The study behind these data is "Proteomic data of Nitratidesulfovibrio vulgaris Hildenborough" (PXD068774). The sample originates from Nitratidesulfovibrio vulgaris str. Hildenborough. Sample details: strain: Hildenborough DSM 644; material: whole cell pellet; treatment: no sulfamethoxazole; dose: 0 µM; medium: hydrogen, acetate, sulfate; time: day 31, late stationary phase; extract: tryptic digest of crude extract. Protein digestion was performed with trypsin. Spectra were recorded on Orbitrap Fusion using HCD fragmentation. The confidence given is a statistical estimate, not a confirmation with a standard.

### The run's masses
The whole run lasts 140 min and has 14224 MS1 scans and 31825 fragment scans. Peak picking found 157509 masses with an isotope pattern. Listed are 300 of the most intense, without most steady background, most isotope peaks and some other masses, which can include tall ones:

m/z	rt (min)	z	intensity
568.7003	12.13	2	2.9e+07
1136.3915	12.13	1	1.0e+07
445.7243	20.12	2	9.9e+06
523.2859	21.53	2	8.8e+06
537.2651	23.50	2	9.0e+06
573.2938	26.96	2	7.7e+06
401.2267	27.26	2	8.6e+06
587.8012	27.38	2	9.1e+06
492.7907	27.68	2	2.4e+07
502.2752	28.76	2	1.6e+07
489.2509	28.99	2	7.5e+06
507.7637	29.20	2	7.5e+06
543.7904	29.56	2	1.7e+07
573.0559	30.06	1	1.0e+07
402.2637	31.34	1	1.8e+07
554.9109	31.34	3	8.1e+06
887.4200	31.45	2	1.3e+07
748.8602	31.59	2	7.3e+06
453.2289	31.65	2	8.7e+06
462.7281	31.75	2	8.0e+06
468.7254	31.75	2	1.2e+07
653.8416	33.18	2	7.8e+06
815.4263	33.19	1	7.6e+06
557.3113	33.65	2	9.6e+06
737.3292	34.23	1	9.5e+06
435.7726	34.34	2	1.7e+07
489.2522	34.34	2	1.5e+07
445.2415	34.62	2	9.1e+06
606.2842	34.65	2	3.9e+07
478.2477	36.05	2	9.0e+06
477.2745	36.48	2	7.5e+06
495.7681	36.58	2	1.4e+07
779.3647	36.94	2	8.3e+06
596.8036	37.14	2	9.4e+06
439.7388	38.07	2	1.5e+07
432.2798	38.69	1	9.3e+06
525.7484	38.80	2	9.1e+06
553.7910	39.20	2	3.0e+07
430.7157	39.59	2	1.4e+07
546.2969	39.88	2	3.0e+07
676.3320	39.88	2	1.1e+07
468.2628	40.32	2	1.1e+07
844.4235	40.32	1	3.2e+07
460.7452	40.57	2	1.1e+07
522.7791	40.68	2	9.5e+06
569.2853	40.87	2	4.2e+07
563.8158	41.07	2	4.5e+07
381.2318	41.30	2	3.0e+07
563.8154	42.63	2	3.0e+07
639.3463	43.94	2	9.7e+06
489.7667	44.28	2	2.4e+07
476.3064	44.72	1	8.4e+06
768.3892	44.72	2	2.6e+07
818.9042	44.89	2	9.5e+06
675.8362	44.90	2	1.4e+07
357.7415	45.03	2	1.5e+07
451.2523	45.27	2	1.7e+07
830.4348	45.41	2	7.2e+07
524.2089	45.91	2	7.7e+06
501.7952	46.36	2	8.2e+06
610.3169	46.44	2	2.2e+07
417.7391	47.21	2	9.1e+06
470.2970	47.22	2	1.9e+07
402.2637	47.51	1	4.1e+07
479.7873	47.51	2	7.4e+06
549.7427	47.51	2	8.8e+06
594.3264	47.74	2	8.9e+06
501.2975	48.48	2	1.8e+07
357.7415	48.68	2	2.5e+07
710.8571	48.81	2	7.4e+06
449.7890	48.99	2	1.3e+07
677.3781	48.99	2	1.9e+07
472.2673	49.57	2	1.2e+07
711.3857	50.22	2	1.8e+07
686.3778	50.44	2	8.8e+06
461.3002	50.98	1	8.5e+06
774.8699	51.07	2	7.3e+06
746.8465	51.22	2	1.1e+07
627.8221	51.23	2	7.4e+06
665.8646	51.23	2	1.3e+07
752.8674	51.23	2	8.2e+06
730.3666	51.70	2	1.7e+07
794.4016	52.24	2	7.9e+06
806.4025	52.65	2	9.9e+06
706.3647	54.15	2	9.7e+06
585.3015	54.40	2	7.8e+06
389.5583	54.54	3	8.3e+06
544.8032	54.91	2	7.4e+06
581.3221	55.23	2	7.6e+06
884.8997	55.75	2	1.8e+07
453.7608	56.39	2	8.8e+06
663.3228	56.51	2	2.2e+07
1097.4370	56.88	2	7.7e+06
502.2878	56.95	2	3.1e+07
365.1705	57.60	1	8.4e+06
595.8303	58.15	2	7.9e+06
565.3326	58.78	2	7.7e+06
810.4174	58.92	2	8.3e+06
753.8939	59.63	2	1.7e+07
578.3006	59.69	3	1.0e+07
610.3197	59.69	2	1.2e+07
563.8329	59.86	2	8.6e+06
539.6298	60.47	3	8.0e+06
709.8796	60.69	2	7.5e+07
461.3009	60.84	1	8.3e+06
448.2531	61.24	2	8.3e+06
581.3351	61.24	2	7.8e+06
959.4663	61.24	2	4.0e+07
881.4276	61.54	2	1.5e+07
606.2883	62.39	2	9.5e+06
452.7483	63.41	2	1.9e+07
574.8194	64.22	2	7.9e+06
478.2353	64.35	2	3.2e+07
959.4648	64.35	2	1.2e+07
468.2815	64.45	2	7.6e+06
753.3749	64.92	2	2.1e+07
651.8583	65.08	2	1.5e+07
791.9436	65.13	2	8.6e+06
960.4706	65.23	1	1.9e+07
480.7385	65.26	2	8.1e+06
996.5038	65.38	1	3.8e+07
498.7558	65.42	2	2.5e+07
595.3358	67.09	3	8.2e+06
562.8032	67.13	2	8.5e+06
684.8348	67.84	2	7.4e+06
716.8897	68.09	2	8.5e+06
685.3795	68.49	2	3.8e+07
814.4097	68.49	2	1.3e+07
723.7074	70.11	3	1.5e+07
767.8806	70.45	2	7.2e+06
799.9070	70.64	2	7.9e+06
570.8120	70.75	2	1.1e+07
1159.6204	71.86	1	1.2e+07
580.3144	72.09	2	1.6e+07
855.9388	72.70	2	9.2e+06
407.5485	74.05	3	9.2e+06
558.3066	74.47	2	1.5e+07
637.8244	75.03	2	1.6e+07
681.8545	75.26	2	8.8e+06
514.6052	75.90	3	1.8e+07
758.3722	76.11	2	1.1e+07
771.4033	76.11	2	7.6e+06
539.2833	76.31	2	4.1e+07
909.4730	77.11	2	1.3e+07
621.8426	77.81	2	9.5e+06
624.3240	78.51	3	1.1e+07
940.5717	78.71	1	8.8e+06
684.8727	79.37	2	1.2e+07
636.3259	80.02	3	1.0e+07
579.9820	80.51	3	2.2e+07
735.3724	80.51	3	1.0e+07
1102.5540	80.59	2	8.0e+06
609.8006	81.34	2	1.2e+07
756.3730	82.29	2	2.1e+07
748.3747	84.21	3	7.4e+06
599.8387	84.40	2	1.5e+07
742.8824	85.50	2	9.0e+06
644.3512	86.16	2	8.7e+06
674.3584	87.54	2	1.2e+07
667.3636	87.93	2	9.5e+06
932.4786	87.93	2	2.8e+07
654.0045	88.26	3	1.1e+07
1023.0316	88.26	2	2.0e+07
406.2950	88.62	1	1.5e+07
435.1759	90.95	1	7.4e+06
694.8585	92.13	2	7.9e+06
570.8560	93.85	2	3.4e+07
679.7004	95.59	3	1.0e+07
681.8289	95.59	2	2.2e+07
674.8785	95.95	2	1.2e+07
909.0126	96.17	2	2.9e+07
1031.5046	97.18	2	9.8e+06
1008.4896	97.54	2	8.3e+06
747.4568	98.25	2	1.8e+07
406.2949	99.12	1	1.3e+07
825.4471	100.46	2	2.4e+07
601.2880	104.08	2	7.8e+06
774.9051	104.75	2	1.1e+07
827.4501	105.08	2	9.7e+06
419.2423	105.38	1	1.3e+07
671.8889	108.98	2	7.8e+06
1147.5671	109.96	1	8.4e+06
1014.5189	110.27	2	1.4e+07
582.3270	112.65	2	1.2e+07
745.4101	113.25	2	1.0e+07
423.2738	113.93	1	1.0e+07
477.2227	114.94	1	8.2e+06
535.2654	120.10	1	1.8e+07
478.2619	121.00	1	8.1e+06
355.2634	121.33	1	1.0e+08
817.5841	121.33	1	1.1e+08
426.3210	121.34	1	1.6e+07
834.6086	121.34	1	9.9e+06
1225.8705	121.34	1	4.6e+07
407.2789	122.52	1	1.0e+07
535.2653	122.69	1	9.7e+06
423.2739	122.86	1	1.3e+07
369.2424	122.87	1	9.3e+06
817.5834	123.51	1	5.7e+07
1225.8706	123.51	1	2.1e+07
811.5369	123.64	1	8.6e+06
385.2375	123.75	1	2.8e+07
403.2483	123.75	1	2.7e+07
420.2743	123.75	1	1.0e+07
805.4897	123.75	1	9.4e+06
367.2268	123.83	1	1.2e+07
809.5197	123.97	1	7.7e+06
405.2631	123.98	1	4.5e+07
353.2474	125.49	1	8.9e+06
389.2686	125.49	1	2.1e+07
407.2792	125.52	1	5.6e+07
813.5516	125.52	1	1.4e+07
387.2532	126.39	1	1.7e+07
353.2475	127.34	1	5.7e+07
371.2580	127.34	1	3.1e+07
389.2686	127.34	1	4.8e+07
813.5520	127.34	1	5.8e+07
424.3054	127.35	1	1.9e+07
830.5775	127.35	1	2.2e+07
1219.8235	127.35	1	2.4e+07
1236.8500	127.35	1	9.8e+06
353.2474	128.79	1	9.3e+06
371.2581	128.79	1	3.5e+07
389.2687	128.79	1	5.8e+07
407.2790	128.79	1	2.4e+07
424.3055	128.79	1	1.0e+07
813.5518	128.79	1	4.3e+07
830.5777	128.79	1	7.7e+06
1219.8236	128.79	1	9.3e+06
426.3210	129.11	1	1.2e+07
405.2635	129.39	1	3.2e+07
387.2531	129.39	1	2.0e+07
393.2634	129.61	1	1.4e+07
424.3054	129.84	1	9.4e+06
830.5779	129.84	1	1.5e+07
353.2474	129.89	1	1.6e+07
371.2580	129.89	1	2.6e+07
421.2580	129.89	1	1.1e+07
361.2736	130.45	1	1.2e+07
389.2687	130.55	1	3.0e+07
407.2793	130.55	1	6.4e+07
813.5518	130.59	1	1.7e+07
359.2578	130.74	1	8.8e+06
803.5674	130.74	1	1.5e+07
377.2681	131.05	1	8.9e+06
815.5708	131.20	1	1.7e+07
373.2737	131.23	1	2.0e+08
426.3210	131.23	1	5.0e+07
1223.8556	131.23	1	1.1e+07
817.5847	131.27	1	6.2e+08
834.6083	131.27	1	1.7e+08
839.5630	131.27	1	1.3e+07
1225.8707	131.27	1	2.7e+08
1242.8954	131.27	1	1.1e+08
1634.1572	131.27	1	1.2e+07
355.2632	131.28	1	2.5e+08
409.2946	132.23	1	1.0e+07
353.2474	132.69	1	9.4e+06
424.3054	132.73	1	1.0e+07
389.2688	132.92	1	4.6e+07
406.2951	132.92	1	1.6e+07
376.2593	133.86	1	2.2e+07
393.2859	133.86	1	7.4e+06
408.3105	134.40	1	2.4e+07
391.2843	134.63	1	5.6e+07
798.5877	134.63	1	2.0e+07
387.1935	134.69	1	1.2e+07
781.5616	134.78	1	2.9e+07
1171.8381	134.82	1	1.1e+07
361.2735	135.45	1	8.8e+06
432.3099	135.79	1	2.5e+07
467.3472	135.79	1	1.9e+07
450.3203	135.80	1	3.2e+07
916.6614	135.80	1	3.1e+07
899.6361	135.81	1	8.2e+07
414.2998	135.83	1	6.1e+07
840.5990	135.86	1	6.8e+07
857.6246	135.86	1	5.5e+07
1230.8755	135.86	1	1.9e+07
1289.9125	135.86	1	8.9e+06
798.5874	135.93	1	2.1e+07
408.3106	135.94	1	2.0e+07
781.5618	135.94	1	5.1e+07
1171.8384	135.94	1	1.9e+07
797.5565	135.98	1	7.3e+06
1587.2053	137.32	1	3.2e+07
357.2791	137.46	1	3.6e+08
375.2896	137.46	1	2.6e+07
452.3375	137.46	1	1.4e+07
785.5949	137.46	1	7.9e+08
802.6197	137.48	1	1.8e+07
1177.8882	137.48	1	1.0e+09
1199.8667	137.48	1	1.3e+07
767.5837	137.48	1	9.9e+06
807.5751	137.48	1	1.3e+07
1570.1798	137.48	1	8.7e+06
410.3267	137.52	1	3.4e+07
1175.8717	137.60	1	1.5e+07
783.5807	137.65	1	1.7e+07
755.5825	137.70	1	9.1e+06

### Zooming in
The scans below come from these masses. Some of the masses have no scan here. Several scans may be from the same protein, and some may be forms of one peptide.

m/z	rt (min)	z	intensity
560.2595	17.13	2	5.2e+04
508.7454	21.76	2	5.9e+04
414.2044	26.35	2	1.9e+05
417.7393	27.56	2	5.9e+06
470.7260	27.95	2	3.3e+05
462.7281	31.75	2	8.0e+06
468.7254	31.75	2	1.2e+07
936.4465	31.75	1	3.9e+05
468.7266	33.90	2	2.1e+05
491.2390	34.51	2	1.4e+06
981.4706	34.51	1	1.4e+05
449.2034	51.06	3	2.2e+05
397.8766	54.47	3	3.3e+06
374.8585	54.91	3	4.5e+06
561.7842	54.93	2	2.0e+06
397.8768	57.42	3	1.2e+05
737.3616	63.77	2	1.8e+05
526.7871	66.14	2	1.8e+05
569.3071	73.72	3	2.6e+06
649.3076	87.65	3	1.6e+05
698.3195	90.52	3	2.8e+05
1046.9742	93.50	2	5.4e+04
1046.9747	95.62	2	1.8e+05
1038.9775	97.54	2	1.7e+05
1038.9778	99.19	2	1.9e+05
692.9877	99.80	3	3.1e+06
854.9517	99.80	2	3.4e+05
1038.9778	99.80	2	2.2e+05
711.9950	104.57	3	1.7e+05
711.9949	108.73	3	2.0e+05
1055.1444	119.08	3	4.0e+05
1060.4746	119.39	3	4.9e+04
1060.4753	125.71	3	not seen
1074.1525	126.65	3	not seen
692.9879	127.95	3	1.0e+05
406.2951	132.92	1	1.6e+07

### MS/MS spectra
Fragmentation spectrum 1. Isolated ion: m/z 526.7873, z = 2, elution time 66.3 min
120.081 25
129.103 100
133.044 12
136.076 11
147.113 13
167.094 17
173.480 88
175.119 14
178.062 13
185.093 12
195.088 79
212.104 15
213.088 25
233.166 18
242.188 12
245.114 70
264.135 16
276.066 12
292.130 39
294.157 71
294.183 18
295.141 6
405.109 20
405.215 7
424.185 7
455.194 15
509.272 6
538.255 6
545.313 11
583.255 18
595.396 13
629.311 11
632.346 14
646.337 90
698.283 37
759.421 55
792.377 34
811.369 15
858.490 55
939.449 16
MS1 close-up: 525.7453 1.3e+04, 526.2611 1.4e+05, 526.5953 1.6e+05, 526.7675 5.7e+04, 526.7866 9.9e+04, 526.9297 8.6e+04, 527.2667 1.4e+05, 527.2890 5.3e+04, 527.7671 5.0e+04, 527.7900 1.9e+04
Peaks accounted for: {"y1 +R": 175.119, "y5": 646.337, "y6 +I": 759.421, "y7 +V": 858.490, "b2 +GH": 195.088, "b3 +V": 294.157, "y5-NH3": 629.311, "a2": 167.094, "C(cam) immonium": 133.044}
Suggested sequence: GHVIPTC[Carbamidomethyl]LR
Estimated confidence: 99%

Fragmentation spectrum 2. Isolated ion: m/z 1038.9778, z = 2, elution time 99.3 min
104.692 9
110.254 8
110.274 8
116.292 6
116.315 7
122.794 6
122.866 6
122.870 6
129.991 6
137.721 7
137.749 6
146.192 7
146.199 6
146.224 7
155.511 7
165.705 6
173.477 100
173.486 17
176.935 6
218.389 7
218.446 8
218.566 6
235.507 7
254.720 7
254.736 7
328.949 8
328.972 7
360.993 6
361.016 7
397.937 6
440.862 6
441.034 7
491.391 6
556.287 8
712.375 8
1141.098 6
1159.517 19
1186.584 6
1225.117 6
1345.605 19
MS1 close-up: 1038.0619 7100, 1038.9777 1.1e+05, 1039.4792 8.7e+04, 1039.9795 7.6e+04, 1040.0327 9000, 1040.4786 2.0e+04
Peaks accounted for: {"y6": 556.287, "y8 +GV": 712.375, "y12": 1159.517, "y13 +W": 1345.605}
Suggested sequence: MTTVEGLWTC[Carbamidomethyl]ADGVGASGHK
Estimated confidence: 60%
Runners-up: none of these [40%]

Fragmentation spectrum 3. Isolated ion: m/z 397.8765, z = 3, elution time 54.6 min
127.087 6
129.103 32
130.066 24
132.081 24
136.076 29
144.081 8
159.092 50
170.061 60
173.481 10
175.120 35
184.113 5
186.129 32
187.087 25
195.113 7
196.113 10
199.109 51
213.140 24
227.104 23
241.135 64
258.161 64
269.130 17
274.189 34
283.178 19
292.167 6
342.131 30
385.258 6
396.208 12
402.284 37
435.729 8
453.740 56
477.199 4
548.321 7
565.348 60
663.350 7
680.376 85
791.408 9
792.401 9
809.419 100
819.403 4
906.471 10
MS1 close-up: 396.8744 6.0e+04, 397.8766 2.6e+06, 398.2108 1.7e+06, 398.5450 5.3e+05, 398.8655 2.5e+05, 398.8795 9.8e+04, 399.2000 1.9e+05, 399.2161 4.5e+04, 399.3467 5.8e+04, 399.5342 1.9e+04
Peaks accounted for: {"y1 +R": 175.120, "y2 +V": 274.189, "y3 +K": 402.284, "y4 +Y": 565.348, "y4 2+": 283.178, "y5 +D": 680.376, "y6 +E": 809.419, "y7 +P": 906.471, "y7 2+": 453.740, "y3-NH3": 385.258, "y4-NH3": 548.321, "y5-NH3": 663.350, "y6-H2O": 791.408, "y6-H2O 2+": 396.208, "a2": 258.161, "int PE-CO": 199.109, "int PE": 227.104, "int YK": 292.167, "int PED": 342.131, "Y immonium": 136.076, "W immonium": 159.092}
Suggested sequence: WVPEDYKVR
Estimated confidence: 99%

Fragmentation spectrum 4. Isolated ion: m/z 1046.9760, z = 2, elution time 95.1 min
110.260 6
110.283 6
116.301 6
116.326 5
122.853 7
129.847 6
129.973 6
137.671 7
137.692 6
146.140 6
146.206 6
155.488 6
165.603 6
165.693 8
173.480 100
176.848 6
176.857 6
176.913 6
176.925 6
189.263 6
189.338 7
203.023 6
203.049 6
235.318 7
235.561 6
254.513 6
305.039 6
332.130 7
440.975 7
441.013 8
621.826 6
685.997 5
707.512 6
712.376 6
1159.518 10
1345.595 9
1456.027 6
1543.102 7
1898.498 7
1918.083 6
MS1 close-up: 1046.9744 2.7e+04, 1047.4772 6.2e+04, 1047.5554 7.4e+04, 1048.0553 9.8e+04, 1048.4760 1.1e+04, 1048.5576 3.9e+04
Peaks accounted for: {"y8": 712.376, "y12": 1159.518, "y13 +W": 1345.595, "b3-H2O": 332.130}
Suggested sequence: M[Oxidation]TTVEGLWTC[Carbamidomethyl]ADGVGASGHK
Estimated confidence: 60%
Runners-up: none of these [40%]

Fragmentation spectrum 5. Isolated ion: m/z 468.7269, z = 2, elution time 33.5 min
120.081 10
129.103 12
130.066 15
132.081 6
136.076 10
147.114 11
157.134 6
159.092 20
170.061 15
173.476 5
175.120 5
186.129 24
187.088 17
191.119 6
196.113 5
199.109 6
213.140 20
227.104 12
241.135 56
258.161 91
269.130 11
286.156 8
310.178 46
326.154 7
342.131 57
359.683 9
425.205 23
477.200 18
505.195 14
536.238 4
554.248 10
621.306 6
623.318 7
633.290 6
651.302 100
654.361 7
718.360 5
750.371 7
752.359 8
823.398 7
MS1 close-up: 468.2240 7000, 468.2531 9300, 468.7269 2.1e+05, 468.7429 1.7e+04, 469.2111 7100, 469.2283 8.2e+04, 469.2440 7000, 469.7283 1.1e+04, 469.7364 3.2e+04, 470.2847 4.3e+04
Relative to scan 3, the neutral mass is about 255.17 Da lighter. Moved by the same mass: that scan's y3 to 147.114 (y1 here), y4 to 310.178 (y2 here), y5 to 425.205 (y3 here), y6 to 554.248 (y4 here), y7 to 651.302 (y5 here).
Peaks accounted for: {"y1 +K": 147.114, "y2 +Y": 310.178, "y3 +D": 425.205, "y4 +E": 554.248, "y5 +P": 651.302, "y5 2+": 326.154, "y6 +V": 750.371, "b2 +WV": 286.156, "y1-H2O": 129.103, "y4-H2O": 536.238, "y5-H2O": 633.290, "a2": 258.161, "int PE-CO": 199.109, "int PE": 227.104, "int PED": 342.131, "int PEDY": 505.195, "Y immonium": 136.076, "W immonium": 159.092}
Suggested sequence: WVPEDYK
Estimated confidence: 99%

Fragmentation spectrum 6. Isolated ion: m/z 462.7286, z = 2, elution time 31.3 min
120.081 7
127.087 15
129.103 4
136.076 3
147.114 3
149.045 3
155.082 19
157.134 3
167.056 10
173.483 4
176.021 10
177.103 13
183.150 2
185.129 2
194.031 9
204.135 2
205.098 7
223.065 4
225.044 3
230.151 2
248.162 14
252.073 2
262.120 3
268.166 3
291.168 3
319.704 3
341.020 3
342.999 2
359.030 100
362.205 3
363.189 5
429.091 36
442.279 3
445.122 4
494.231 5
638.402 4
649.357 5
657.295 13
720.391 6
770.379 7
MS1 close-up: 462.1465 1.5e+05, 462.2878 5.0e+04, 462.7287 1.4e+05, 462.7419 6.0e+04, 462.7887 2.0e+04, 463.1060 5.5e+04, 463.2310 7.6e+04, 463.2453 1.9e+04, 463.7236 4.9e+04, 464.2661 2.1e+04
Peaks accounted for: {"y1 +K": 147.114, "y2 +T": 248.162, "y3 +D": 363.189, "y4 +M": 494.231, "y5 +Y": 657.295, "y6 +I": 770.379, "b2 +GP": 155.082, "b3 +I": 268.166, "y1-H2O": 129.103, "y2-H2O": 230.151, "a2": 127.087, "Y immonium": 136.076}
Suggested sequence: GPIYMDTK
Estimated confidence: 99%

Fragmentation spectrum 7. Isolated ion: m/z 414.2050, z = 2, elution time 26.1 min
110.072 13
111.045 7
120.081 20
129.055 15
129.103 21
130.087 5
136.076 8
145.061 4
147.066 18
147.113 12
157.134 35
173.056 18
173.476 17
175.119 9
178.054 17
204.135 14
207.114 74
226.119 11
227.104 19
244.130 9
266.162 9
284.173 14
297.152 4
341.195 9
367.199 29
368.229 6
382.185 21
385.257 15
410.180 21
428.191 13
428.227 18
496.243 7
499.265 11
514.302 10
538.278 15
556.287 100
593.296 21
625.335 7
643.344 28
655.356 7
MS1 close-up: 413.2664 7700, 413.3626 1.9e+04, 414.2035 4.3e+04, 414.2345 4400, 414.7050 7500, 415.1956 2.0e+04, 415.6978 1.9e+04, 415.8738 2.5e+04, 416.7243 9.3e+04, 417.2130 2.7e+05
Peaks accounted for: {"y1 +K": 147.113, "y2 +H": 284.173, "y3 +G": 341.195, "y4 +S": 428.227, "y5 +A": 499.265, "y6 +G": 556.287, "y7 +V": 655.356, "b2 +DG": 173.056, "y1-H2O": 129.103, "y1-NH3": 130.087, "y2-H2O": 266.162, "y6-H2O": 538.278, "a2": 145.061, "a3": 244.130, "H immonium": 110.072}
Suggested sequence: DGVGASGHK
Estimated confidence: 99%

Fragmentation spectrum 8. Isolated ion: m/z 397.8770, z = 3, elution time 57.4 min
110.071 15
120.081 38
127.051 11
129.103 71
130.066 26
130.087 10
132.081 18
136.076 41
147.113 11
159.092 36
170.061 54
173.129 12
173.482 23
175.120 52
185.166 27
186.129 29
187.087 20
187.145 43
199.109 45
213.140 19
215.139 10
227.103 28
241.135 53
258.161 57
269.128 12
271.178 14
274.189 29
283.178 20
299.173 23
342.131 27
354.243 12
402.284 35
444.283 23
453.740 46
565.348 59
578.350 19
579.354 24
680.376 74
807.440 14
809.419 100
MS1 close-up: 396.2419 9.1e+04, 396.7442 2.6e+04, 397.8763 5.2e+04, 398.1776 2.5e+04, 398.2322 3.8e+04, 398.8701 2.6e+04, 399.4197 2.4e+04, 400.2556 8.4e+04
The same precursor as scan 3, but 3 min later. The peaks in common include scan 3's y1, y2, y3, y4, y4 2+, y5, y6 and y7 2+.
Peaks accounted for: {"y1 +R": 175.120, "y2 +V": 274.189, "y3 +K": 402.284, "y4 +Y": 565.348, "y4 2+": 283.178, "y5 +D": 680.376, "y6 +E": 809.419, "y7 2+ +P": 453.740, "a2": 258.161, "int PE-CO": 199.109, "int PE": 227.103, "int PED": 342.131, "Y immonium": 136.076, "W immonium": 159.092}
Suggested sequence: WVPEDYKVR
Estimated confidence: 99%

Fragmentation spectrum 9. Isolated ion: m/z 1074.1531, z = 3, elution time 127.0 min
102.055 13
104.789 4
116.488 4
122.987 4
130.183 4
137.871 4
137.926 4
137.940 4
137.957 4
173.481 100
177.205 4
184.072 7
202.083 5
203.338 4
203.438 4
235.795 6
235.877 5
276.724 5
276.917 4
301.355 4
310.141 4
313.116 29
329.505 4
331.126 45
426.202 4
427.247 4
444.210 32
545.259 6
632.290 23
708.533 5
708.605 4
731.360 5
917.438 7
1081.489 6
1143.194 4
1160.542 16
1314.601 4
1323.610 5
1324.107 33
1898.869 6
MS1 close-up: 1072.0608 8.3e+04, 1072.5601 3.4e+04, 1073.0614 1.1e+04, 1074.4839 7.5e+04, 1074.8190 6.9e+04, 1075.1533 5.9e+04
Peaks accounted for: {"y5": 545.259, "y6 +S": 632.290, "y7 +V": 731.360, "y8 +W": 917.438, "y24 2+": 1323.610, "b2 +[Carbamidomethyl]-GS": 202.083, "b3 +E": 331.126, "b4 +I": 444.210, "y24-H2O 2+": 1314.601, "b2-H2O": 184.072, "b3-H2O": 313.116, "b4-H2O": 426.202, "E immonium": 102.055}
Suggested sequence: [Carbamidomethyl]-GSEIMPTEPYLLGSHSGC[Carbamidomethyl]C[Carbamidomethyl]GIWVSGPDEK
Estimated confidence: 40%
Runners-up: none of these [60%]

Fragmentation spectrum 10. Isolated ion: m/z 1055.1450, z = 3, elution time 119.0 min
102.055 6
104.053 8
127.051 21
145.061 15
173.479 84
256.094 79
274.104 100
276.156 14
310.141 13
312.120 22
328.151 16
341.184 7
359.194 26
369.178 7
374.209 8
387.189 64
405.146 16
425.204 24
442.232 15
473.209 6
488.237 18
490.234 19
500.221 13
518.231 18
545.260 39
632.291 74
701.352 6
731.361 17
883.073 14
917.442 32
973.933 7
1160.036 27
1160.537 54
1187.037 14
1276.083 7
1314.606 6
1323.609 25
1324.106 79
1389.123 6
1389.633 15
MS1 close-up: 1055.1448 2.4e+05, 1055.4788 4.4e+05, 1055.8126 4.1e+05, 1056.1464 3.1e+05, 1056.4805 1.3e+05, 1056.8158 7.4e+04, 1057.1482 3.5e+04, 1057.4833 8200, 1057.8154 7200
Peaks accounted for: {"y2 +EK": 276.156, "y4 +PD": 488.237, "y5 +G": 545.260, "y6 +S": 632.291, "y7 +V": 731.361, "y8 +W": 917.442, "y21 2+": 1160.036, "y24 2+ +PTE": 1323.609, "y25 2+ +M": 1389.123, "b2 +GS": 145.061, "b3 +E": 274.104, "b4 +I": 387.189, "b5 +M": 518.231, "y24-H2O 2+": 1314.606, "b2-H2O": 127.051, "b3-H2O": 256.094, "b4-H2O": 369.178, "b5-H2O": 500.221, "a4": 359.194, "a5": 490.234, "int PTE-H2O": 310.141, "int PTE": 328.151, "int VSGP": 341.184, "int PYL": 374.209, "int PTEP": 425.204, "int PTEPYL": 701.352, "E immonium": 102.055, "M immonium": 104.053, "y21 2+ iso1": 1160.537, "y25 2+ iso1": 1389.633}
Suggested sequence: GSEIMPTEPYLLGSHSGC[Carbamidomethyl]C[Carbamidomethyl]GIWVSGPDEK
Estimated confidence: 90%

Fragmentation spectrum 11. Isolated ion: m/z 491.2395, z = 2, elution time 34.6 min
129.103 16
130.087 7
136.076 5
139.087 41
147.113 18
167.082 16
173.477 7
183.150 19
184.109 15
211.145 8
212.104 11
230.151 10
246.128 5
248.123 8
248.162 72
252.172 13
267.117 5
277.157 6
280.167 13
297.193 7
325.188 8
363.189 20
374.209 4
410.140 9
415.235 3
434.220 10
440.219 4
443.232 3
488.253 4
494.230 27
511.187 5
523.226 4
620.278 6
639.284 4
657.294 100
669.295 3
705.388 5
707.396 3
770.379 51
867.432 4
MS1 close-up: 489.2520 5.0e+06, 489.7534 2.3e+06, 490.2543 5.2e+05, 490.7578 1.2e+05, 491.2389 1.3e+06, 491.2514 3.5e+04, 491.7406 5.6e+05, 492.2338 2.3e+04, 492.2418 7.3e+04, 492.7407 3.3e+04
Against scan 6, the neutral mass is about 57.02 Da heavier. Shared peaks include that scan's y1, y2, y3, y4, y5 and y6. Moved by the same mass: scan 6's b2 to 212.104, b3 to 325.188.
Peaks accounted for: {"y1 +K": 147.113, "y2 +T": 248.162, "y3 +D": 363.189, "y4 +M": 494.230, "y5 +Y": 657.294, "y6 +I": 770.379, "y7 +P": 867.432, "y7 2+": 434.220, "b2 +[Carbamidomethyl]-GP": 212.104, "b3 +I": 325.188, "b4 +Y": 488.253, "y1-H2O": 129.103, "y1-NH3": 130.087, "y2-H2O": 230.151, "y5-H2O": 639.284, "a2": 184.109, "a3": 297.193, "int PI-CO": 183.150, "int PI": 211.145, "int IY": 277.157, "int PIY": 374.209, "int YMD": 410.140, "int YMDT": 511.187, "int IYMD": 523.226, "int PIYMD": 620.278, "Y immonium": 136.076}
Suggested sequence: [Carbamidomethyl]-GPIYMDTK
Estimated confidence: 90%

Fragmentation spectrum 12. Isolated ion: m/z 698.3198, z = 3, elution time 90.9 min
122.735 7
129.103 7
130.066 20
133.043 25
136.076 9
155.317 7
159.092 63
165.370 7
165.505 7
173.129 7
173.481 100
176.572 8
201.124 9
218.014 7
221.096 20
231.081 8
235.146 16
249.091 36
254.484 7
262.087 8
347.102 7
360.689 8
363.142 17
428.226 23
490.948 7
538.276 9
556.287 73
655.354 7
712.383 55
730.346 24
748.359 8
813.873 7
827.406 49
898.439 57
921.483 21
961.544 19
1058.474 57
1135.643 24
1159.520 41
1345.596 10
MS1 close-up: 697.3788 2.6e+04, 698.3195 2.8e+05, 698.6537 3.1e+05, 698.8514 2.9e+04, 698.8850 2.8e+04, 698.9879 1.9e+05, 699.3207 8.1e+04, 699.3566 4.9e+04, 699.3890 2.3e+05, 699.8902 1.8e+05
Against scan 7, the neutral mass is about 1265.54 Da heavier. The peaks in common include scan 7's y4, y6 and y7.
Peaks accounted for: {"y4": 428.226, "y6 +GA": 556.287, "y7 +V": 655.354, "y8 +G": 712.383, "y9 +D": 827.406, "y10 +A": 898.439, "y11 +C[Carbamidomethyl]": 1058.474, "y12 +T": 1159.520, "y13 +W": 1345.596, "b2 +M[Oxidation]T": 249.091, "b7": 748.359, "y1-H2O": 129.103, "y6-H2O": 538.276, "y16-H2O 2+": 813.873, "b2-H2O": 231.081, "b7-H2O": 730.346, "a2": 221.096, "int TV-CO": 173.129, "int TV": 201.124, "int TC[Carbamidomethyl]": 262.087, "int C[Carbamidomethyl]AD": 347.102, "C(cam) immonium": 133.043, "W immonium": 159.092}
Suggested sequence: M[Oxidation]TTVEGLWTC[Carbamidomethyl]ADGVGASGHK
Estimated confidence: 99%

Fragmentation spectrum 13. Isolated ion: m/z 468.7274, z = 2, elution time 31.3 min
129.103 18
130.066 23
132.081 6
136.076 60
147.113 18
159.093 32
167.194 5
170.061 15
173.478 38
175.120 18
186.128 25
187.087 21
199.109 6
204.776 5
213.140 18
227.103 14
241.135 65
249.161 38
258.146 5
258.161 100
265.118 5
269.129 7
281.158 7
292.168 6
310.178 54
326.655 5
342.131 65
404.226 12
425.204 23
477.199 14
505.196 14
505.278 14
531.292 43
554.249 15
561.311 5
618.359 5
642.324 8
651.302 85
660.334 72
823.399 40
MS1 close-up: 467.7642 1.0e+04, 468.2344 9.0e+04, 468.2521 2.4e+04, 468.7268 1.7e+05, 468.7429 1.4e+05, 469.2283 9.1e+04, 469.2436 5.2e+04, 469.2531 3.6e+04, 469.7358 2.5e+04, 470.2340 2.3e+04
The same precursor as scan 5, but 2 min earlier. Shared peaks include that scan's y1, y2, y3, y4 and y5.
Peaks accounted for: {"y1 +K": 147.113, "y2 +Y": 310.178, "y3 +D": 425.204, "y4 +E": 554.249, "y5 +P": 651.302, "y1-H2O": 129.103, "y2-H2O": 292.168, "a2": 258.161, "int PED": 342.131, "int PEDY": 505.196, "Y immonium": 136.076, "W immonium": 159.093}
Suggested sequence: WVPEDYK
Estimated confidence: 99%

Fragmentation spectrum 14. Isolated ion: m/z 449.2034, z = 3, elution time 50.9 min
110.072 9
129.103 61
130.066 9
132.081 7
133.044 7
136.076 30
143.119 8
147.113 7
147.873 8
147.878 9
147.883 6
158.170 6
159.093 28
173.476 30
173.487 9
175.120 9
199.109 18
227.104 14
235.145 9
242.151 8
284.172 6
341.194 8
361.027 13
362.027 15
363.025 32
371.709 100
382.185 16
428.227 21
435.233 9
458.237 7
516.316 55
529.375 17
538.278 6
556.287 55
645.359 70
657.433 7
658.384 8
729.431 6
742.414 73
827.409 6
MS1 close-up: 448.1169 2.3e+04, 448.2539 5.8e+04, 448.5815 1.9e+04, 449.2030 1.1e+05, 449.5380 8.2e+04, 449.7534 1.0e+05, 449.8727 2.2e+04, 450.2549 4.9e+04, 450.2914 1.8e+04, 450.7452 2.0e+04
Compared with scan 7, this peptide measures about 518.19 Da heavier. The peaks in common include that scan's y1, y2, y3, y4 and y6.
Peaks accounted for: {"y1 +K": 147.113, "y2 +H": 284.172, "y3 +G": 341.194, "y4 +S": 428.227, "y6 +GA": 556.287, "y9 +DGV": 827.409, "y1-H2O": 129.103, "y6-H2O": 538.278, "H immonium": 110.072, "C(cam) immonium": 133.044, "W immonium": 159.093}
Suggested sequence: WTC[Carbamidomethyl]ADGVGASGHK
Estimated confidence: 99%

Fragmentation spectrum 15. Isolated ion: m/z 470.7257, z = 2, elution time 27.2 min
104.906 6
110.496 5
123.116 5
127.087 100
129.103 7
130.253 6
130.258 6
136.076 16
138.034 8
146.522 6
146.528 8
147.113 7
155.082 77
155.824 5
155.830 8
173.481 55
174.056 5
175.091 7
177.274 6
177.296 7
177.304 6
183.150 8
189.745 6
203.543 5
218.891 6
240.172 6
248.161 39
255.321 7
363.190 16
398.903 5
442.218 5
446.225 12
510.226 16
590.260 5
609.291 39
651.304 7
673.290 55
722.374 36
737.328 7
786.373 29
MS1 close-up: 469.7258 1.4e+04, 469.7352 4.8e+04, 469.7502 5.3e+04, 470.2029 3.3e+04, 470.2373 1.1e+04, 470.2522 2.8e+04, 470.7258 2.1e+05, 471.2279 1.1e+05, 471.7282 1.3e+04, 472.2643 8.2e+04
Against scan 6, this peptide measures about 15.99 Da heavier. Recurring here: that scan's b2, y1, y2 and y3. Shifted by that mass: scan 6's y4 to 510.226, y5 to 673.290, y6 to 786.373.
Peaks accounted for: {"y1 +K": 147.113, "y2 +T": 248.161, "y3 +D": 363.190, "y4 +M[Oxidation]": 510.226, "y5 +Y": 673.290, "y6 +I": 786.373, "y7 2+ +P": 442.218, "b2 +GP": 155.082, "y1-H2O": 129.103, "y4-CH4SO": 446.225, "y5-CH4SO": 609.291, "y6-CH4SO": 722.374, "a2": 127.087, "a3": 240.172, "Y immonium": 136.076}
Suggested sequence: GPIYM[Oxidation]DTK
Estimated confidence: 99%

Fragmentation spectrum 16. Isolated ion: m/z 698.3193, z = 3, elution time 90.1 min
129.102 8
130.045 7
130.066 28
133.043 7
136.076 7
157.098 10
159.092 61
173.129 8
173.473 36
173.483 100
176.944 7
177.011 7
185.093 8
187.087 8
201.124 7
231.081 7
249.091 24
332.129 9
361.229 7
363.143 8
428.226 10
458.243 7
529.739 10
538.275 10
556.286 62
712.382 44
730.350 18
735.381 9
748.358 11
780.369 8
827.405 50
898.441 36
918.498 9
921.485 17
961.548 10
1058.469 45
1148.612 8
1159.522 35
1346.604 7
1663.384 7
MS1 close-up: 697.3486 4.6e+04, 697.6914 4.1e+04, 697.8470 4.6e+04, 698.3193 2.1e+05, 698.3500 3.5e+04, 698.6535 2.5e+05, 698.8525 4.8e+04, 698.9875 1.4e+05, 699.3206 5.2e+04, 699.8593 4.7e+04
The same precursor as scan 12. Shared peaks include that scan's b7, y4, y6, y8, y9, y10, y11 and y12.
Peaks accounted for: {"y4": 428.226, "y6 +GA": 556.286, "y8 +GV": 712.382, "y9 +D": 827.405, "y10 +A": 898.441, "y11 +C[Carbamidomethyl]": 1058.469, "y11 2+": 529.739, "y12 +T": 1159.522, "b2 +M[Oxidation]T": 249.091, "b7": 748.358, "y1-H2O": 129.102, "y6-H2O": 538.275, "b2-CH4SO": 185.093, "b2-H2O": 231.081, "b3-H2O": 332.129, "b7-H2O": 730.350, "int GV": 157.098, "int TV-CO": 173.129, "int TV": 201.124, "int GLWT": 458.243, "C(cam) immonium": 133.043, "W immonium": 159.092}
Suggested sequence: M[Oxidation]TTVEGLWTC[Carbamidomethyl]ADGVGASGHK
Estimated confidence: 90%

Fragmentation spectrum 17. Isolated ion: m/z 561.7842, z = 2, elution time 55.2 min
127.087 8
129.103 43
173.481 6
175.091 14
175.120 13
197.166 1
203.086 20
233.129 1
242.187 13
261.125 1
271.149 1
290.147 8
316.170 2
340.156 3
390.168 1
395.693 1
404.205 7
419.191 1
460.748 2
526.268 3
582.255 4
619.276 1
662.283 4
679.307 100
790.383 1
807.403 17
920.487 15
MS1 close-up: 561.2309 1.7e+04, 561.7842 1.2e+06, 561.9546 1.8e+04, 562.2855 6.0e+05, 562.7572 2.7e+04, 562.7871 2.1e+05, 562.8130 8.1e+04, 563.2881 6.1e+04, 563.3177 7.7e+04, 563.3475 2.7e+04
Peaks accounted for: {"y1 +R": 175.120, "y2 +D": 290.147, "y3 +E": 419.191, "y4 +Y": 582.255, "y5 +P": 679.307, "y5 2+": 340.156, "y6 +K": 807.403, "y6 2+": 404.205, "y7 +L": 920.487, "y7 2+": 460.748, "y8 2+ +M": 526.268, "b2 +AM": 203.086, "b3 +L": 316.170, "y5-NH3": 662.283, "y6-NH3": 790.383, "y6-NH3 2+": 395.693, "a2": 175.091, "int PY-CO": 233.129, "int LK": 242.187, "int PY": 261.125, "int PYE": 390.168}
Suggested sequence: AMLKPYEDR
Estimated confidence: 99%

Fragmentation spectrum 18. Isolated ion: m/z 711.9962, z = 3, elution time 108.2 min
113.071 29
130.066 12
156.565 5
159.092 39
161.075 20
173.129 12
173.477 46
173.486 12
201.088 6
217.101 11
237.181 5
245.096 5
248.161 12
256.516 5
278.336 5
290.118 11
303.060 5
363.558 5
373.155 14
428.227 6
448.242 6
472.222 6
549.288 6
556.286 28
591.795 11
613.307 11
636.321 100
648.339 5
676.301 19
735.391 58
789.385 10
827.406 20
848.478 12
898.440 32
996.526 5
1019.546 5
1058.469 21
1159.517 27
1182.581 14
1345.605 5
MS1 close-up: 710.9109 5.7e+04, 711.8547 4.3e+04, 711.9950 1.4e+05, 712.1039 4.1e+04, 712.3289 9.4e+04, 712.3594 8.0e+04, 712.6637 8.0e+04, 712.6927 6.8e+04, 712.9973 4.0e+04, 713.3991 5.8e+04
Peaks accounted for: {"y4": 428.227, "y6 +GA": 556.286, "y9 +DGV": 827.406, "y10 +A": 898.440, "y11 +C[Carbamidomethyl]": 1058.469, "y12 +T": 1159.517, "y13 +W": 1345.605, "b2 +[Carbamidomethyl]-MT": 290.118, "b6": 676.301, "b7 +L": 789.385, "b3-H2O": 373.155, "b4-H2O": 472.222, "a1": 161.075, "W immonium": 159.092}
Suggested sequence: [Carbamidomethyl]-MTTVEGLWTC[Carbamidomethyl]ADGVGASGHK
Estimated confidence: 40%
Runners-up: none of these [60%]

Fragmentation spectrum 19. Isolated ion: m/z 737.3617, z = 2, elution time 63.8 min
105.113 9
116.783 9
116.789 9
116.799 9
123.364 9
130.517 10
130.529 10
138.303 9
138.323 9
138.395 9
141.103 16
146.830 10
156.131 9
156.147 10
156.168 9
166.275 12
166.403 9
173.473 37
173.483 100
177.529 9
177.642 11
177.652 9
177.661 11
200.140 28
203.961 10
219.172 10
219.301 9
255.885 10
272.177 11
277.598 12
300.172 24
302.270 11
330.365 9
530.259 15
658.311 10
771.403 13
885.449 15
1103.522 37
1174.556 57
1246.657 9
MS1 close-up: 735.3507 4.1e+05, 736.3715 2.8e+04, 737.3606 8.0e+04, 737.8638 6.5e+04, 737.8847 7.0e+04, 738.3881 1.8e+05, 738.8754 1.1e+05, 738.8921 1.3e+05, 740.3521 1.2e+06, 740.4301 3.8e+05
Peaks accounted for: {"y4": 530.259, "y6 +IQ": 771.403, "y7 +N": 885.449, "y9 +SM": 1103.522, "y10 +A": 1174.556, "b2 +LW": 300.172, "a2": 272.177}
Suggested sequence: LWASMNIQPEER
Estimated confidence: 99%

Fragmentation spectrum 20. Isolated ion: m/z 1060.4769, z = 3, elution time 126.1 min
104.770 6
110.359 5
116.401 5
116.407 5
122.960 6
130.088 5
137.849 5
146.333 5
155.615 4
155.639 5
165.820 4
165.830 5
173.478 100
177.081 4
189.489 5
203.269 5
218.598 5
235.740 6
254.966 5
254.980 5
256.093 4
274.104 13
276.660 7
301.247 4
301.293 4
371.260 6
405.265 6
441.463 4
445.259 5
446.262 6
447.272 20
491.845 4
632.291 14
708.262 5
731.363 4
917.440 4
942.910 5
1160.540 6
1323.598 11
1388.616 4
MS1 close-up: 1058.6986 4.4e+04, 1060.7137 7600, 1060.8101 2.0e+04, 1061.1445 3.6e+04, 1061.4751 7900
Relative to scan 10, the neutral mass is about 16.00 Da heavier. The peaks in common include scan 10's b3, y6, y7, y8 and y24 2+.
Peaks accounted for: {"y6": 632.291, "y7 +V": 731.363, "y8 +W": 917.440, "y24 2+": 1323.598, "b3 +GSE": 274.104, "y1-NH3": 130.088, "y25-NH3 2+": 1388.616, "b3-H2O": 256.093}
Suggested sequence: GSEIM[Oxidation]PTEPYLLGSHSGC[Carbamidomethyl]C[Carbamidomethyl]GIWVSGPDEK
Estimated confidence: 60%
Runners-up: none of these [40%]

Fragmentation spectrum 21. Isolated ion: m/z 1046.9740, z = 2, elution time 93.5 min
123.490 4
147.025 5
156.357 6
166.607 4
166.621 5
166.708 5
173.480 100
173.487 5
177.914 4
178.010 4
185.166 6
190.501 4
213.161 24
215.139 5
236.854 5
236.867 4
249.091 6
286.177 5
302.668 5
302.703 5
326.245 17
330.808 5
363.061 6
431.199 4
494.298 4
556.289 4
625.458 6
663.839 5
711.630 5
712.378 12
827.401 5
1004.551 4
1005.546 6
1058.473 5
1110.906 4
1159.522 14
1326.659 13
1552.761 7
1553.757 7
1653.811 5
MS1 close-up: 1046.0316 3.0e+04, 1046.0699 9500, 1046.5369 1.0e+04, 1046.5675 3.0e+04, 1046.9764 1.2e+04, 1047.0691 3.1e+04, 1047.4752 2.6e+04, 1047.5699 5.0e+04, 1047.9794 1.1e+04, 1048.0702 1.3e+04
Same neutral mass as scan 16, at another charge, but 3 min later. Shared peaks include that scan's b2, y6, y8, y9, y11 and y12.
Peaks accounted for: {"y6": 556.289, "y8 +GV": 712.378, "y9 +D": 827.401, "y11 +C[Carbamidomethyl]A": 1058.473, "y12 +T": 1159.522, "b2 +M[Oxidation]T": 249.091, "b4-H2O": 431.199}
Suggested sequence: M[Oxidation]TTVEGLWTC[Carbamidomethyl]ADGVGASGHK
Estimated confidence: 90%

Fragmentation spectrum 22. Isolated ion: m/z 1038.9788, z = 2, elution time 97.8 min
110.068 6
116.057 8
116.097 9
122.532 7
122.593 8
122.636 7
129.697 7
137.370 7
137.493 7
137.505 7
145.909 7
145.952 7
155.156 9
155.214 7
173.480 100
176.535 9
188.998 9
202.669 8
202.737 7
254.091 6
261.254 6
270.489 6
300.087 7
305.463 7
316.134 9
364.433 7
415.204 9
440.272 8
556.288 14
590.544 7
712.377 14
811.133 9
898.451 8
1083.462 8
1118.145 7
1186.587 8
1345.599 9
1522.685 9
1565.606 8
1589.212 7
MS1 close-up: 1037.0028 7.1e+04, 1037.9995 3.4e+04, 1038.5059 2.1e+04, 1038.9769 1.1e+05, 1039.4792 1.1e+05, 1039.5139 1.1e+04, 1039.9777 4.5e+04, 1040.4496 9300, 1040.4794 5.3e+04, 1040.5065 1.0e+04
Against scan 16, the neutral mass is about 15.99 Da lighter. Shared peaks include that scan's y6, y8 and y10.
Peaks accounted for: {"y6": 556.288, "y8 +GV": 712.377, "y10 +AD": 898.451, "y13 +WTC[Carbamidomethyl]": 1345.599, "b3-H2O": 316.134, "b4-H2O": 415.204}
Suggested sequence: MTTVEGLWTC[Carbamidomethyl]ADGVGASGHK
Estimated confidence: 60%
Runners-up: none of these [40%]

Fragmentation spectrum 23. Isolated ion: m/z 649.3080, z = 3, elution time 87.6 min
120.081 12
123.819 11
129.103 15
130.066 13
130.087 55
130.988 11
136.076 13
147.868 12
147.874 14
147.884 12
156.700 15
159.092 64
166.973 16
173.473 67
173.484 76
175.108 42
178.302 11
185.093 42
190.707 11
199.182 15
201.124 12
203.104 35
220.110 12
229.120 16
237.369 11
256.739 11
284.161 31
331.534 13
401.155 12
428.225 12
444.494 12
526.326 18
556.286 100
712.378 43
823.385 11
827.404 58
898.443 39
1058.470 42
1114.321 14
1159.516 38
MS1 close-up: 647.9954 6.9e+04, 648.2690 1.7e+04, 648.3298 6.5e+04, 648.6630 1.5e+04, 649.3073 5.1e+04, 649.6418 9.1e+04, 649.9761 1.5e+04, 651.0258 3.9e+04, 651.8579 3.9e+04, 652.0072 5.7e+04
Against scan 14, the neutral mass is about 600.31 Da heavier. The peaks in common include that scan's y4, y6 and y9.
Peaks accounted for: {"y4": 428.225, "y6 +GA": 556.286, "y8 +GV": 712.378, "y9 +D": 827.404, "y10 +A": 898.443, "y11 +C[Carbamidomethyl]": 1058.470, "y12 +T": 1159.516, "b2 +TT": 203.104, "y1-H2O": 129.103, "y1-NH3": 130.087, "b2-H2O": 185.093, "b3-H2O": 284.161, "a2": 175.108, "int TV": 201.124, "int VE": 229.120, "W immonium": 159.092}
Suggested sequence: TTVEGLWTC[Carbamidomethyl]ADGVGASGHK
Estimated confidence: 90%

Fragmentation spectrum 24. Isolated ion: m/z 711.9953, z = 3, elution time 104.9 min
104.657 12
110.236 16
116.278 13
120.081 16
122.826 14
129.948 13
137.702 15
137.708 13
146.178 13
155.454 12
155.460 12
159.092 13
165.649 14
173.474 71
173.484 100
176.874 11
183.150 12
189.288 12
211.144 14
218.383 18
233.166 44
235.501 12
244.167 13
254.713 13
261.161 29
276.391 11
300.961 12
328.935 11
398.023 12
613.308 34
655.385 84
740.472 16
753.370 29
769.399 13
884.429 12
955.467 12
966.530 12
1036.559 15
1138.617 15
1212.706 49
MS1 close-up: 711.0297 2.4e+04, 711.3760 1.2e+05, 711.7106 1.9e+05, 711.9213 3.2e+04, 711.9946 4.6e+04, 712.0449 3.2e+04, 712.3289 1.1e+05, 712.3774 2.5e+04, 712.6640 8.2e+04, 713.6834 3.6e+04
Peaks accounted for: {"y6": 613.308, "y8 +GV": 769.399, "y9 +D": 884.429, "y10 +A": 955.467, "W immonium": 159.092}
Suggested sequence: MTTVEGLWTC[Carbamidomethyl]ADGVGASGH[Carbamidomethyl]K
Estimated confidence: 35%
Runners-up: none of these [65%]

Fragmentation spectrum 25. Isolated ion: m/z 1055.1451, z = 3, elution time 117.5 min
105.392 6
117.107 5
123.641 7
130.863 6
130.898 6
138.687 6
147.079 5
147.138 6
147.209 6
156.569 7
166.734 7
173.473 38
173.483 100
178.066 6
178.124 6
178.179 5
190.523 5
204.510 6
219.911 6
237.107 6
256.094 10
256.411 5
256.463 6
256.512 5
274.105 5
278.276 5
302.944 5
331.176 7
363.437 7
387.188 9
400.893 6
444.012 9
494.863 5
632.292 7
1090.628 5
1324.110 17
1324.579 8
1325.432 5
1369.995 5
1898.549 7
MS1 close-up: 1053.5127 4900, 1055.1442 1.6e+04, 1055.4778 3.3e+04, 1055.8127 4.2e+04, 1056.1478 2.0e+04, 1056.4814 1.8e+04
The same precursor as scan 10, but 2 min earlier. Shared peaks include that scan's b3, b4 and y6.
Peaks accounted for: {"y6": 632.292, "b3 +GSE": 274.105, "b4 +I": 387.188, "b3-H2O": 256.094}
Suggested sequence: GSEIMPTEPYLLGSHSGC[Carbamidomethyl]C[Carbamidomethyl]GIWVSGPDEK
Estimated confidence: 60%
Runners-up: none of these [40%]

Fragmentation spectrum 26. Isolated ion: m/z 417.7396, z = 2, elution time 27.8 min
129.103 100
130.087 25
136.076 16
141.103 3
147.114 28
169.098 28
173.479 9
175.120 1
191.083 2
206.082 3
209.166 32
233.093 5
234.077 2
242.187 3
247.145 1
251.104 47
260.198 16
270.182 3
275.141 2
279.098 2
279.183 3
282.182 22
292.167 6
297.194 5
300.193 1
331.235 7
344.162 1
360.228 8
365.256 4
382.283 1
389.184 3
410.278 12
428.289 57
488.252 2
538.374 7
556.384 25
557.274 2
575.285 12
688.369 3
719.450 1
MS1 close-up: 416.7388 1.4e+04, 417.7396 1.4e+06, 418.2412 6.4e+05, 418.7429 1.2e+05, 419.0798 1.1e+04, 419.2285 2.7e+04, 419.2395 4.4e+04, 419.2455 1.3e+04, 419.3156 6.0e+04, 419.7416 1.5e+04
Peaks accounted for: {"y1 +K": 147.114, "y2 +I": 260.198, "y3 +A": 331.235, "y4 +P": 428.289, "y5 +K": 556.384, "y6 +Y": 719.450, "y6 2+": 360.228, "b2 +DY": 279.098, "b5 +KPA": 575.285, "b6 +I": 688.369, "y1-H2O": 129.103, "y1-NH3": 130.087, "y2-H2O": 242.187, "y4-H2O": 410.278, "y5-NH3 2+": 270.182, "b3-H2O": 389.184, "b5-H2O": 557.274, "a2": 251.104, "int PA-CO": 141.103, "int PA": 169.098, "int PAI": 282.182, "int YK": 292.167, "int KPA": 297.194, "Y immonium": 136.076}
Suggested sequence: DYKPAIK
Estimated confidence: 99%

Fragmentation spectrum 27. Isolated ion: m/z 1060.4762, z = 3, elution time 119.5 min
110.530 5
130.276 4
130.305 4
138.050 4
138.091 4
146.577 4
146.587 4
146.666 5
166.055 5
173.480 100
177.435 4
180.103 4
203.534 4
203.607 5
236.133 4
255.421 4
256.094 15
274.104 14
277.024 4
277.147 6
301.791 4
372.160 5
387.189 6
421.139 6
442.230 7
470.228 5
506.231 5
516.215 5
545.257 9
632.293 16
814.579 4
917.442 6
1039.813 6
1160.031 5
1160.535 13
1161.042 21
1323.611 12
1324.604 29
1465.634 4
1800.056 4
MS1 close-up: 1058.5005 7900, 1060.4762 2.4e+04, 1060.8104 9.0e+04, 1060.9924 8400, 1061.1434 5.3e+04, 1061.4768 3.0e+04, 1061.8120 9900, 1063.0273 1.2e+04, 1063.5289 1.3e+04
Against scan 10, this peptide measures about 15.99 Da heavier. Recurring here: scan 10's b3, b4, y5, y6, y8, y21 2+ and y24 2+.
Peaks accounted for: {"y5": 545.257, "y6 +S": 632.293, "y8 +WV": 917.442, "y21 2+": 1160.031, "y24 2+ +PTE": 1323.611, "b3 +GSE": 274.104, "b4 +I": 387.189, "y4-H2O": 470.228, "b3-H2O": 256.094, "b5-H2O": 516.215, "y21 2+ iso1": 1160.535, "y21 2+ iso2": 1161.042}
Suggested sequence: GSEIM[Oxidation]PTEPYLLGSHSGC[Carbamidomethyl]C[Carbamidomethyl]GIWVSGPDEK
Estimated confidence: 90%

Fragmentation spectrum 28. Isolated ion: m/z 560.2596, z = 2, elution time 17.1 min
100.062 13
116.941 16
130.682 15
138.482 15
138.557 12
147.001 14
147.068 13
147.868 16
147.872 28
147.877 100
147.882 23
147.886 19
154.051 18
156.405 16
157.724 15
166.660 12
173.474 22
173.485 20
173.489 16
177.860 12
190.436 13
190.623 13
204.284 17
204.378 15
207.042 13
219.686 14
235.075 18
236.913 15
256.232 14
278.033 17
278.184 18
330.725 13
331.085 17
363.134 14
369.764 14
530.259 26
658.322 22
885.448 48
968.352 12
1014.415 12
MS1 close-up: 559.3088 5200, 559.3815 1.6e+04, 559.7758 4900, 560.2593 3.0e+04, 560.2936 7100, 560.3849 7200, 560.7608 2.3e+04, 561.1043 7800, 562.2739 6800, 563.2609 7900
Peaks accounted for: {"y4": 530.259, "y5 +Q": 658.322, "y7 +NI": 885.448, "b2 +SM[Oxidation]": 235.075}
Suggested sequence: SM[Oxidation]NIQPEER
Estimated confidence: 40%
Runners-up: none of these [60%]

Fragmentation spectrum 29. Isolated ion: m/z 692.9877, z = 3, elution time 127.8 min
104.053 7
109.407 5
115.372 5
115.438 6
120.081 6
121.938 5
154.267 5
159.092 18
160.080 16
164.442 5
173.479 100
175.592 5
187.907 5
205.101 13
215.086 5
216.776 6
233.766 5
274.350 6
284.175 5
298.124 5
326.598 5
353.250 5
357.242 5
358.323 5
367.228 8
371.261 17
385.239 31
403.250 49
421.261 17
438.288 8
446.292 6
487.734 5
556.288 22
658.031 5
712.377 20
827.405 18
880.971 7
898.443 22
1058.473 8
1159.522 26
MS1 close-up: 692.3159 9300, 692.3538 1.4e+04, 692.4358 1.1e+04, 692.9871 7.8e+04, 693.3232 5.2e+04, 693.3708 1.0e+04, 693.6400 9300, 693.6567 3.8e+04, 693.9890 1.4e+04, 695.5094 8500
Compared with scan 21, this peptide measures about 15.99 Da lighter. Shared peaks include scan 21's y6, y8, y9, y11 and y12.
Peaks accounted for: {"y2 +HK": 284.175, "y6": 556.288, "y8 +GV": 712.377, "y9 +D": 827.405, "y10 +A": 898.443, "y11 +C[Carbamidomethyl]": 1058.473, "y12 +T": 1159.522, "b2-H2O": 215.086, "a2": 205.101, "M immonium": 104.053, "W immonium": 159.092}
Suggested sequence: MTTVEGLWTC[Carbamidomethyl]ADGVGASGHK
Estimated confidence: 90%

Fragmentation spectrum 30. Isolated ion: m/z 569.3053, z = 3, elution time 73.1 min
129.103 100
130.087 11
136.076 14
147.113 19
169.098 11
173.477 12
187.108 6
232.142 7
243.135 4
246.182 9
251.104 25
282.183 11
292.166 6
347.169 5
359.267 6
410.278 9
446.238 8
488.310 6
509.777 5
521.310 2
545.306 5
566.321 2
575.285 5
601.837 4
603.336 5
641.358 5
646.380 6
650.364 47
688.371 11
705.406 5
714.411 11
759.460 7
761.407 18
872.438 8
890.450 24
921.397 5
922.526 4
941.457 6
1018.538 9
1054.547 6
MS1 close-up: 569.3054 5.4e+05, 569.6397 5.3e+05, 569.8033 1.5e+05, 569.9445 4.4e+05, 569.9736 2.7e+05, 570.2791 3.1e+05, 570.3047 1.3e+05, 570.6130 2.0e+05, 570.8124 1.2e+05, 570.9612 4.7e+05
Against scan 26, the neutral mass is about 871.43 Da heavier. The peaks in common include scan 26's b5, b6 and y1.
Peaks accounted for: {"y1 +K": 147.113, "y2 +V": 246.182, "y3 +L": 359.267, "y4 +E": 488.310, "y5 +D": 603.336, "y7 +SA": 761.407, "y8 +E": 890.450, "y9 +K": 1018.538, "y9 2+": 509.777, "y10 2+ +I": 566.321, "y11 2+ +A": 601.837, "y12 2+ +P": 650.364, "y13 2+ +K": 714.411, "b5": 575.285, "b6 +I": 688.371, "y1-H2O": 129.103, "y1-NH3": 130.087, "y8-H2O": 872.438, "y12-H2O 2+": 641.358, "y13-H2O 2+": 705.406, "a2": 251.104, "int PA": 169.098, "int EL": 243.135, "int PAI": 282.183, "int YK": 292.166, "int KPAI": 410.278, "Y immonium": 136.076}
Suggested sequence: DYKPAIKESADELVK
Estimated confidence: 99%

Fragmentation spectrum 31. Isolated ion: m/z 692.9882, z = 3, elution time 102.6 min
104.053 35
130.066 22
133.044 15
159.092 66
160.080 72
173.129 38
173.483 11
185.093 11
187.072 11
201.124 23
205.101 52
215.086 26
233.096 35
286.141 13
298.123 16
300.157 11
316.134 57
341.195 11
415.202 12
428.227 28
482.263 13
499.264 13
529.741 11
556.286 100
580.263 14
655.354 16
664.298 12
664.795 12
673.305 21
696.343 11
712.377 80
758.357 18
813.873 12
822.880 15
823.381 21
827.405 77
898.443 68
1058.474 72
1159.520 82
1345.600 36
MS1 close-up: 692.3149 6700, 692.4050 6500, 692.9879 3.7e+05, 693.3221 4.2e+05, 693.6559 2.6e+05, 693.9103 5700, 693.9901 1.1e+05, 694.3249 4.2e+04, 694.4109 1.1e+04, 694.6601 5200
The same precursor as scan 29, but 25 min earlier. Recurring here: that scan's y6, y8, y9, y10, y11 and y12.
Peaks accounted for: {"y3 +GHK": 341.195, "y4 +S": 428.227, "y5 +A": 499.264, "y6 +G": 556.286, "y7 +V": 655.354, "y8 +G": 712.377, "y9 +D": 827.405, "y10 +A": 898.443, "y11 +C[Carbamidomethyl]": 1058.474, "y11 2+": 529.741, "y12 +T": 1159.520, "y12 2+": 580.263, "y13 +W": 1345.600, "y13 2+": 673.305, "y15 2+ +GL": 758.357, "y16 2+ +E": 822.880, "b2 +MT": 233.096, "y13-H2O 2+": 664.298, "y13-NH3 2+": 664.795, "y16-H2O 2+": 813.873, "b2-H2O": 215.086, "b3-H2O": 316.134, "b4-H2O": 415.202, "a2": 205.101, "int TV-CO": 173.129, "int EG": 187.072, "int TV": 201.124, "int VEG": 286.141, "int EGL": 300.157, "M immonium": 104.053, "C(cam) immonium": 133.044, "W immonium": 159.092, "y16 2+ iso1": 823.381}
Suggested sequence: MTTVEGLWTC[Carbamidomethyl]ADGVGASGHK
Estimated confidence: 99%

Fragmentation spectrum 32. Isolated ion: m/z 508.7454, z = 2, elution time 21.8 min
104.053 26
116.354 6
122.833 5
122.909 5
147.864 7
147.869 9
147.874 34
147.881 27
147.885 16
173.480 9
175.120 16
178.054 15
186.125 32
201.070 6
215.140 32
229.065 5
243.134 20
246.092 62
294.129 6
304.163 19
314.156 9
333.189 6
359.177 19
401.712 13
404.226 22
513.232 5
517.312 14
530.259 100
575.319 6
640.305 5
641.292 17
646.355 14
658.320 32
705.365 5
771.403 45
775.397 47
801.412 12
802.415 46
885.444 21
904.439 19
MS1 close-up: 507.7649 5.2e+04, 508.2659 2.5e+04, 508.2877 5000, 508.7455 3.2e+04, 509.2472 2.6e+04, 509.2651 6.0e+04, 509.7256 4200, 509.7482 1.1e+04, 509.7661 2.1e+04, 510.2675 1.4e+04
Compared with scan 19, this peptide measures about 457.23 Da lighter. Recurring here: that scan's y4, y6 and y7.
Peaks accounted for: {"y1 +R": 175.120, "y2 +E": 304.163, "y4 +PE": 530.259, "y5 +Q": 658.320, "y6 +I": 771.403, "y7 +N": 885.444, "b2 +MN": 246.092, "b3 +I": 359.177, "y4-NH3": 513.232, "y5-H2O": 640.305, "y5-NH3": 641.292, "b2-NH3": 229.065, "M immonium": 104.053}
Suggested sequence: MNIQPEER
Estimated confidence: 99%

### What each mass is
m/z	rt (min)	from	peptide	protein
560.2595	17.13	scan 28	SM[Oxidation]NIQPEER (only a guess)	aprA, if the peptide is right
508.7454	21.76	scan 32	MNIQPEER	aprA
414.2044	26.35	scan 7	DGVGASGHK	aprA
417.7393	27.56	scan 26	DYKPAIK	aprA
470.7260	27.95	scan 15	GPIYM[Oxidation]DTK	aprA
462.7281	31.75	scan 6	GPIYMDTK	aprA
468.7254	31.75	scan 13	WVPEDYK	aprA
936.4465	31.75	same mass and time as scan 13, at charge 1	WVPEDYK	aprA
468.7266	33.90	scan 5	WVPEDYK	aprA
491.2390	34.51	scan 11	[Carbamidomethyl]-GPIYMDTK	aprA
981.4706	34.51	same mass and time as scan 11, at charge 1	[Carbamidomethyl]-GPIYMDTK	aprA
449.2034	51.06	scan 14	WTC[Carbamidomethyl]ADGVGASGHK	aprA
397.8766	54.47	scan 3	WVPEDYKVR	aprA
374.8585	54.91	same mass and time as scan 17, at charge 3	AMLKPYEDR	aprA
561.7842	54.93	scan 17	AMLKPYEDR	aprA
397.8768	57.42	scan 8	WVPEDYKVR	aprA
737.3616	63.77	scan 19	LWASMNIQPEER	aprA
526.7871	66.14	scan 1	GHVIPTC[Carbamidomethyl]LR	aprA
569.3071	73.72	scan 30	DYKPAIKESADELVK	aprA
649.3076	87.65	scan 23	TTVEGLWTC[Carbamidomethyl]ADGVGASGHK	aprA
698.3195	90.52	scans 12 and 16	M[Oxidation]TTVEGLWTC[Carbamidomethyl]ADGVGASGHK	aprA
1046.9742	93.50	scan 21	M[Oxidation]TTVEGLWTC[Carbamidomethyl]ADGVGASGHK	aprA
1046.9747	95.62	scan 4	M[Oxidation]TTVEGLWTC[Carbamidomethyl]ADGVGASGHK (uncertain)	aprA, if the peptide is right
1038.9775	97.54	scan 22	MTTVEGLWTC[Carbamidomethyl]ADGVGASGHK (uncertain)	aprA, if the peptide is right
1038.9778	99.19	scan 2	MTTVEGLWTC[Carbamidomethyl]ADGVGASGHK (uncertain)	aprA, if the peptide is right
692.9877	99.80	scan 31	MTTVEGLWTC[Carbamidomethyl]ADGVGASGHK	aprA
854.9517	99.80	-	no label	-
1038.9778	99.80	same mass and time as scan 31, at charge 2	MTTVEGLWTC[Carbamidomethyl]ADGVGASGHK	aprA
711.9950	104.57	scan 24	MTTVEGLWTC[Carbamidomethyl]ADGVGASGH[Carbamidomethyl]K (only a guess)	aprA, if the peptide is right
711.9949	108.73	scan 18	[Carbamidomethyl]-MTTVEGLWTC[Carbamidomethyl]ADGVGASGHK (only a guess)	aprA, if the peptide is right
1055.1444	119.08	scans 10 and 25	GSEIMPTEPYLLGSHSGC[Carbamidomethyl]C[Carbamidomethyl]GIWVSGPDEK	aprA
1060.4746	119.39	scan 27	GSEIM[Oxidation]PTEPYLLGSHSGC[Carbamidomethyl]C[Carbamidomethyl]GIWVSGPDEK	aprA
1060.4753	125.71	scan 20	GSEIM[Oxidation]PTEPYLLGSHSGC[Carbamidomethyl]C[Carbamidomethyl]GIWVSGPDEK (uncertain)	aprA, if the peptide is right
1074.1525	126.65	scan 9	[Carbamidomethyl]-GSEIMPTEPYLLGSHSGC[Carbamidomethyl]C[Carbamidomethyl]GIWVSGPDEK (only a guess)	aprA, if the peptide is right
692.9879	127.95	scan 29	MTTVEGLWTC[Carbamidomethyl]ADGVGASGHK	aprA
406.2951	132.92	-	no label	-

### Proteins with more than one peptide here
- Scans 1, 3, 5, 6, 7, 8, 10, 11, 12, 13, 14, 15, 16, 17, 19, 21, 23, 26, 27, 29, 30, 31 and 32: 14 peptides of Adenylyl-sulphate reductase, alpha subunit (aprA, Q72DT2). These scans cover residues 315-323, 328-336, 349-356, 392-441, 451-470 and 495-509 of its 664 residues. Scans 2, 4, 9, 18, 20, 22, 24, 25 and 28 may belong here too.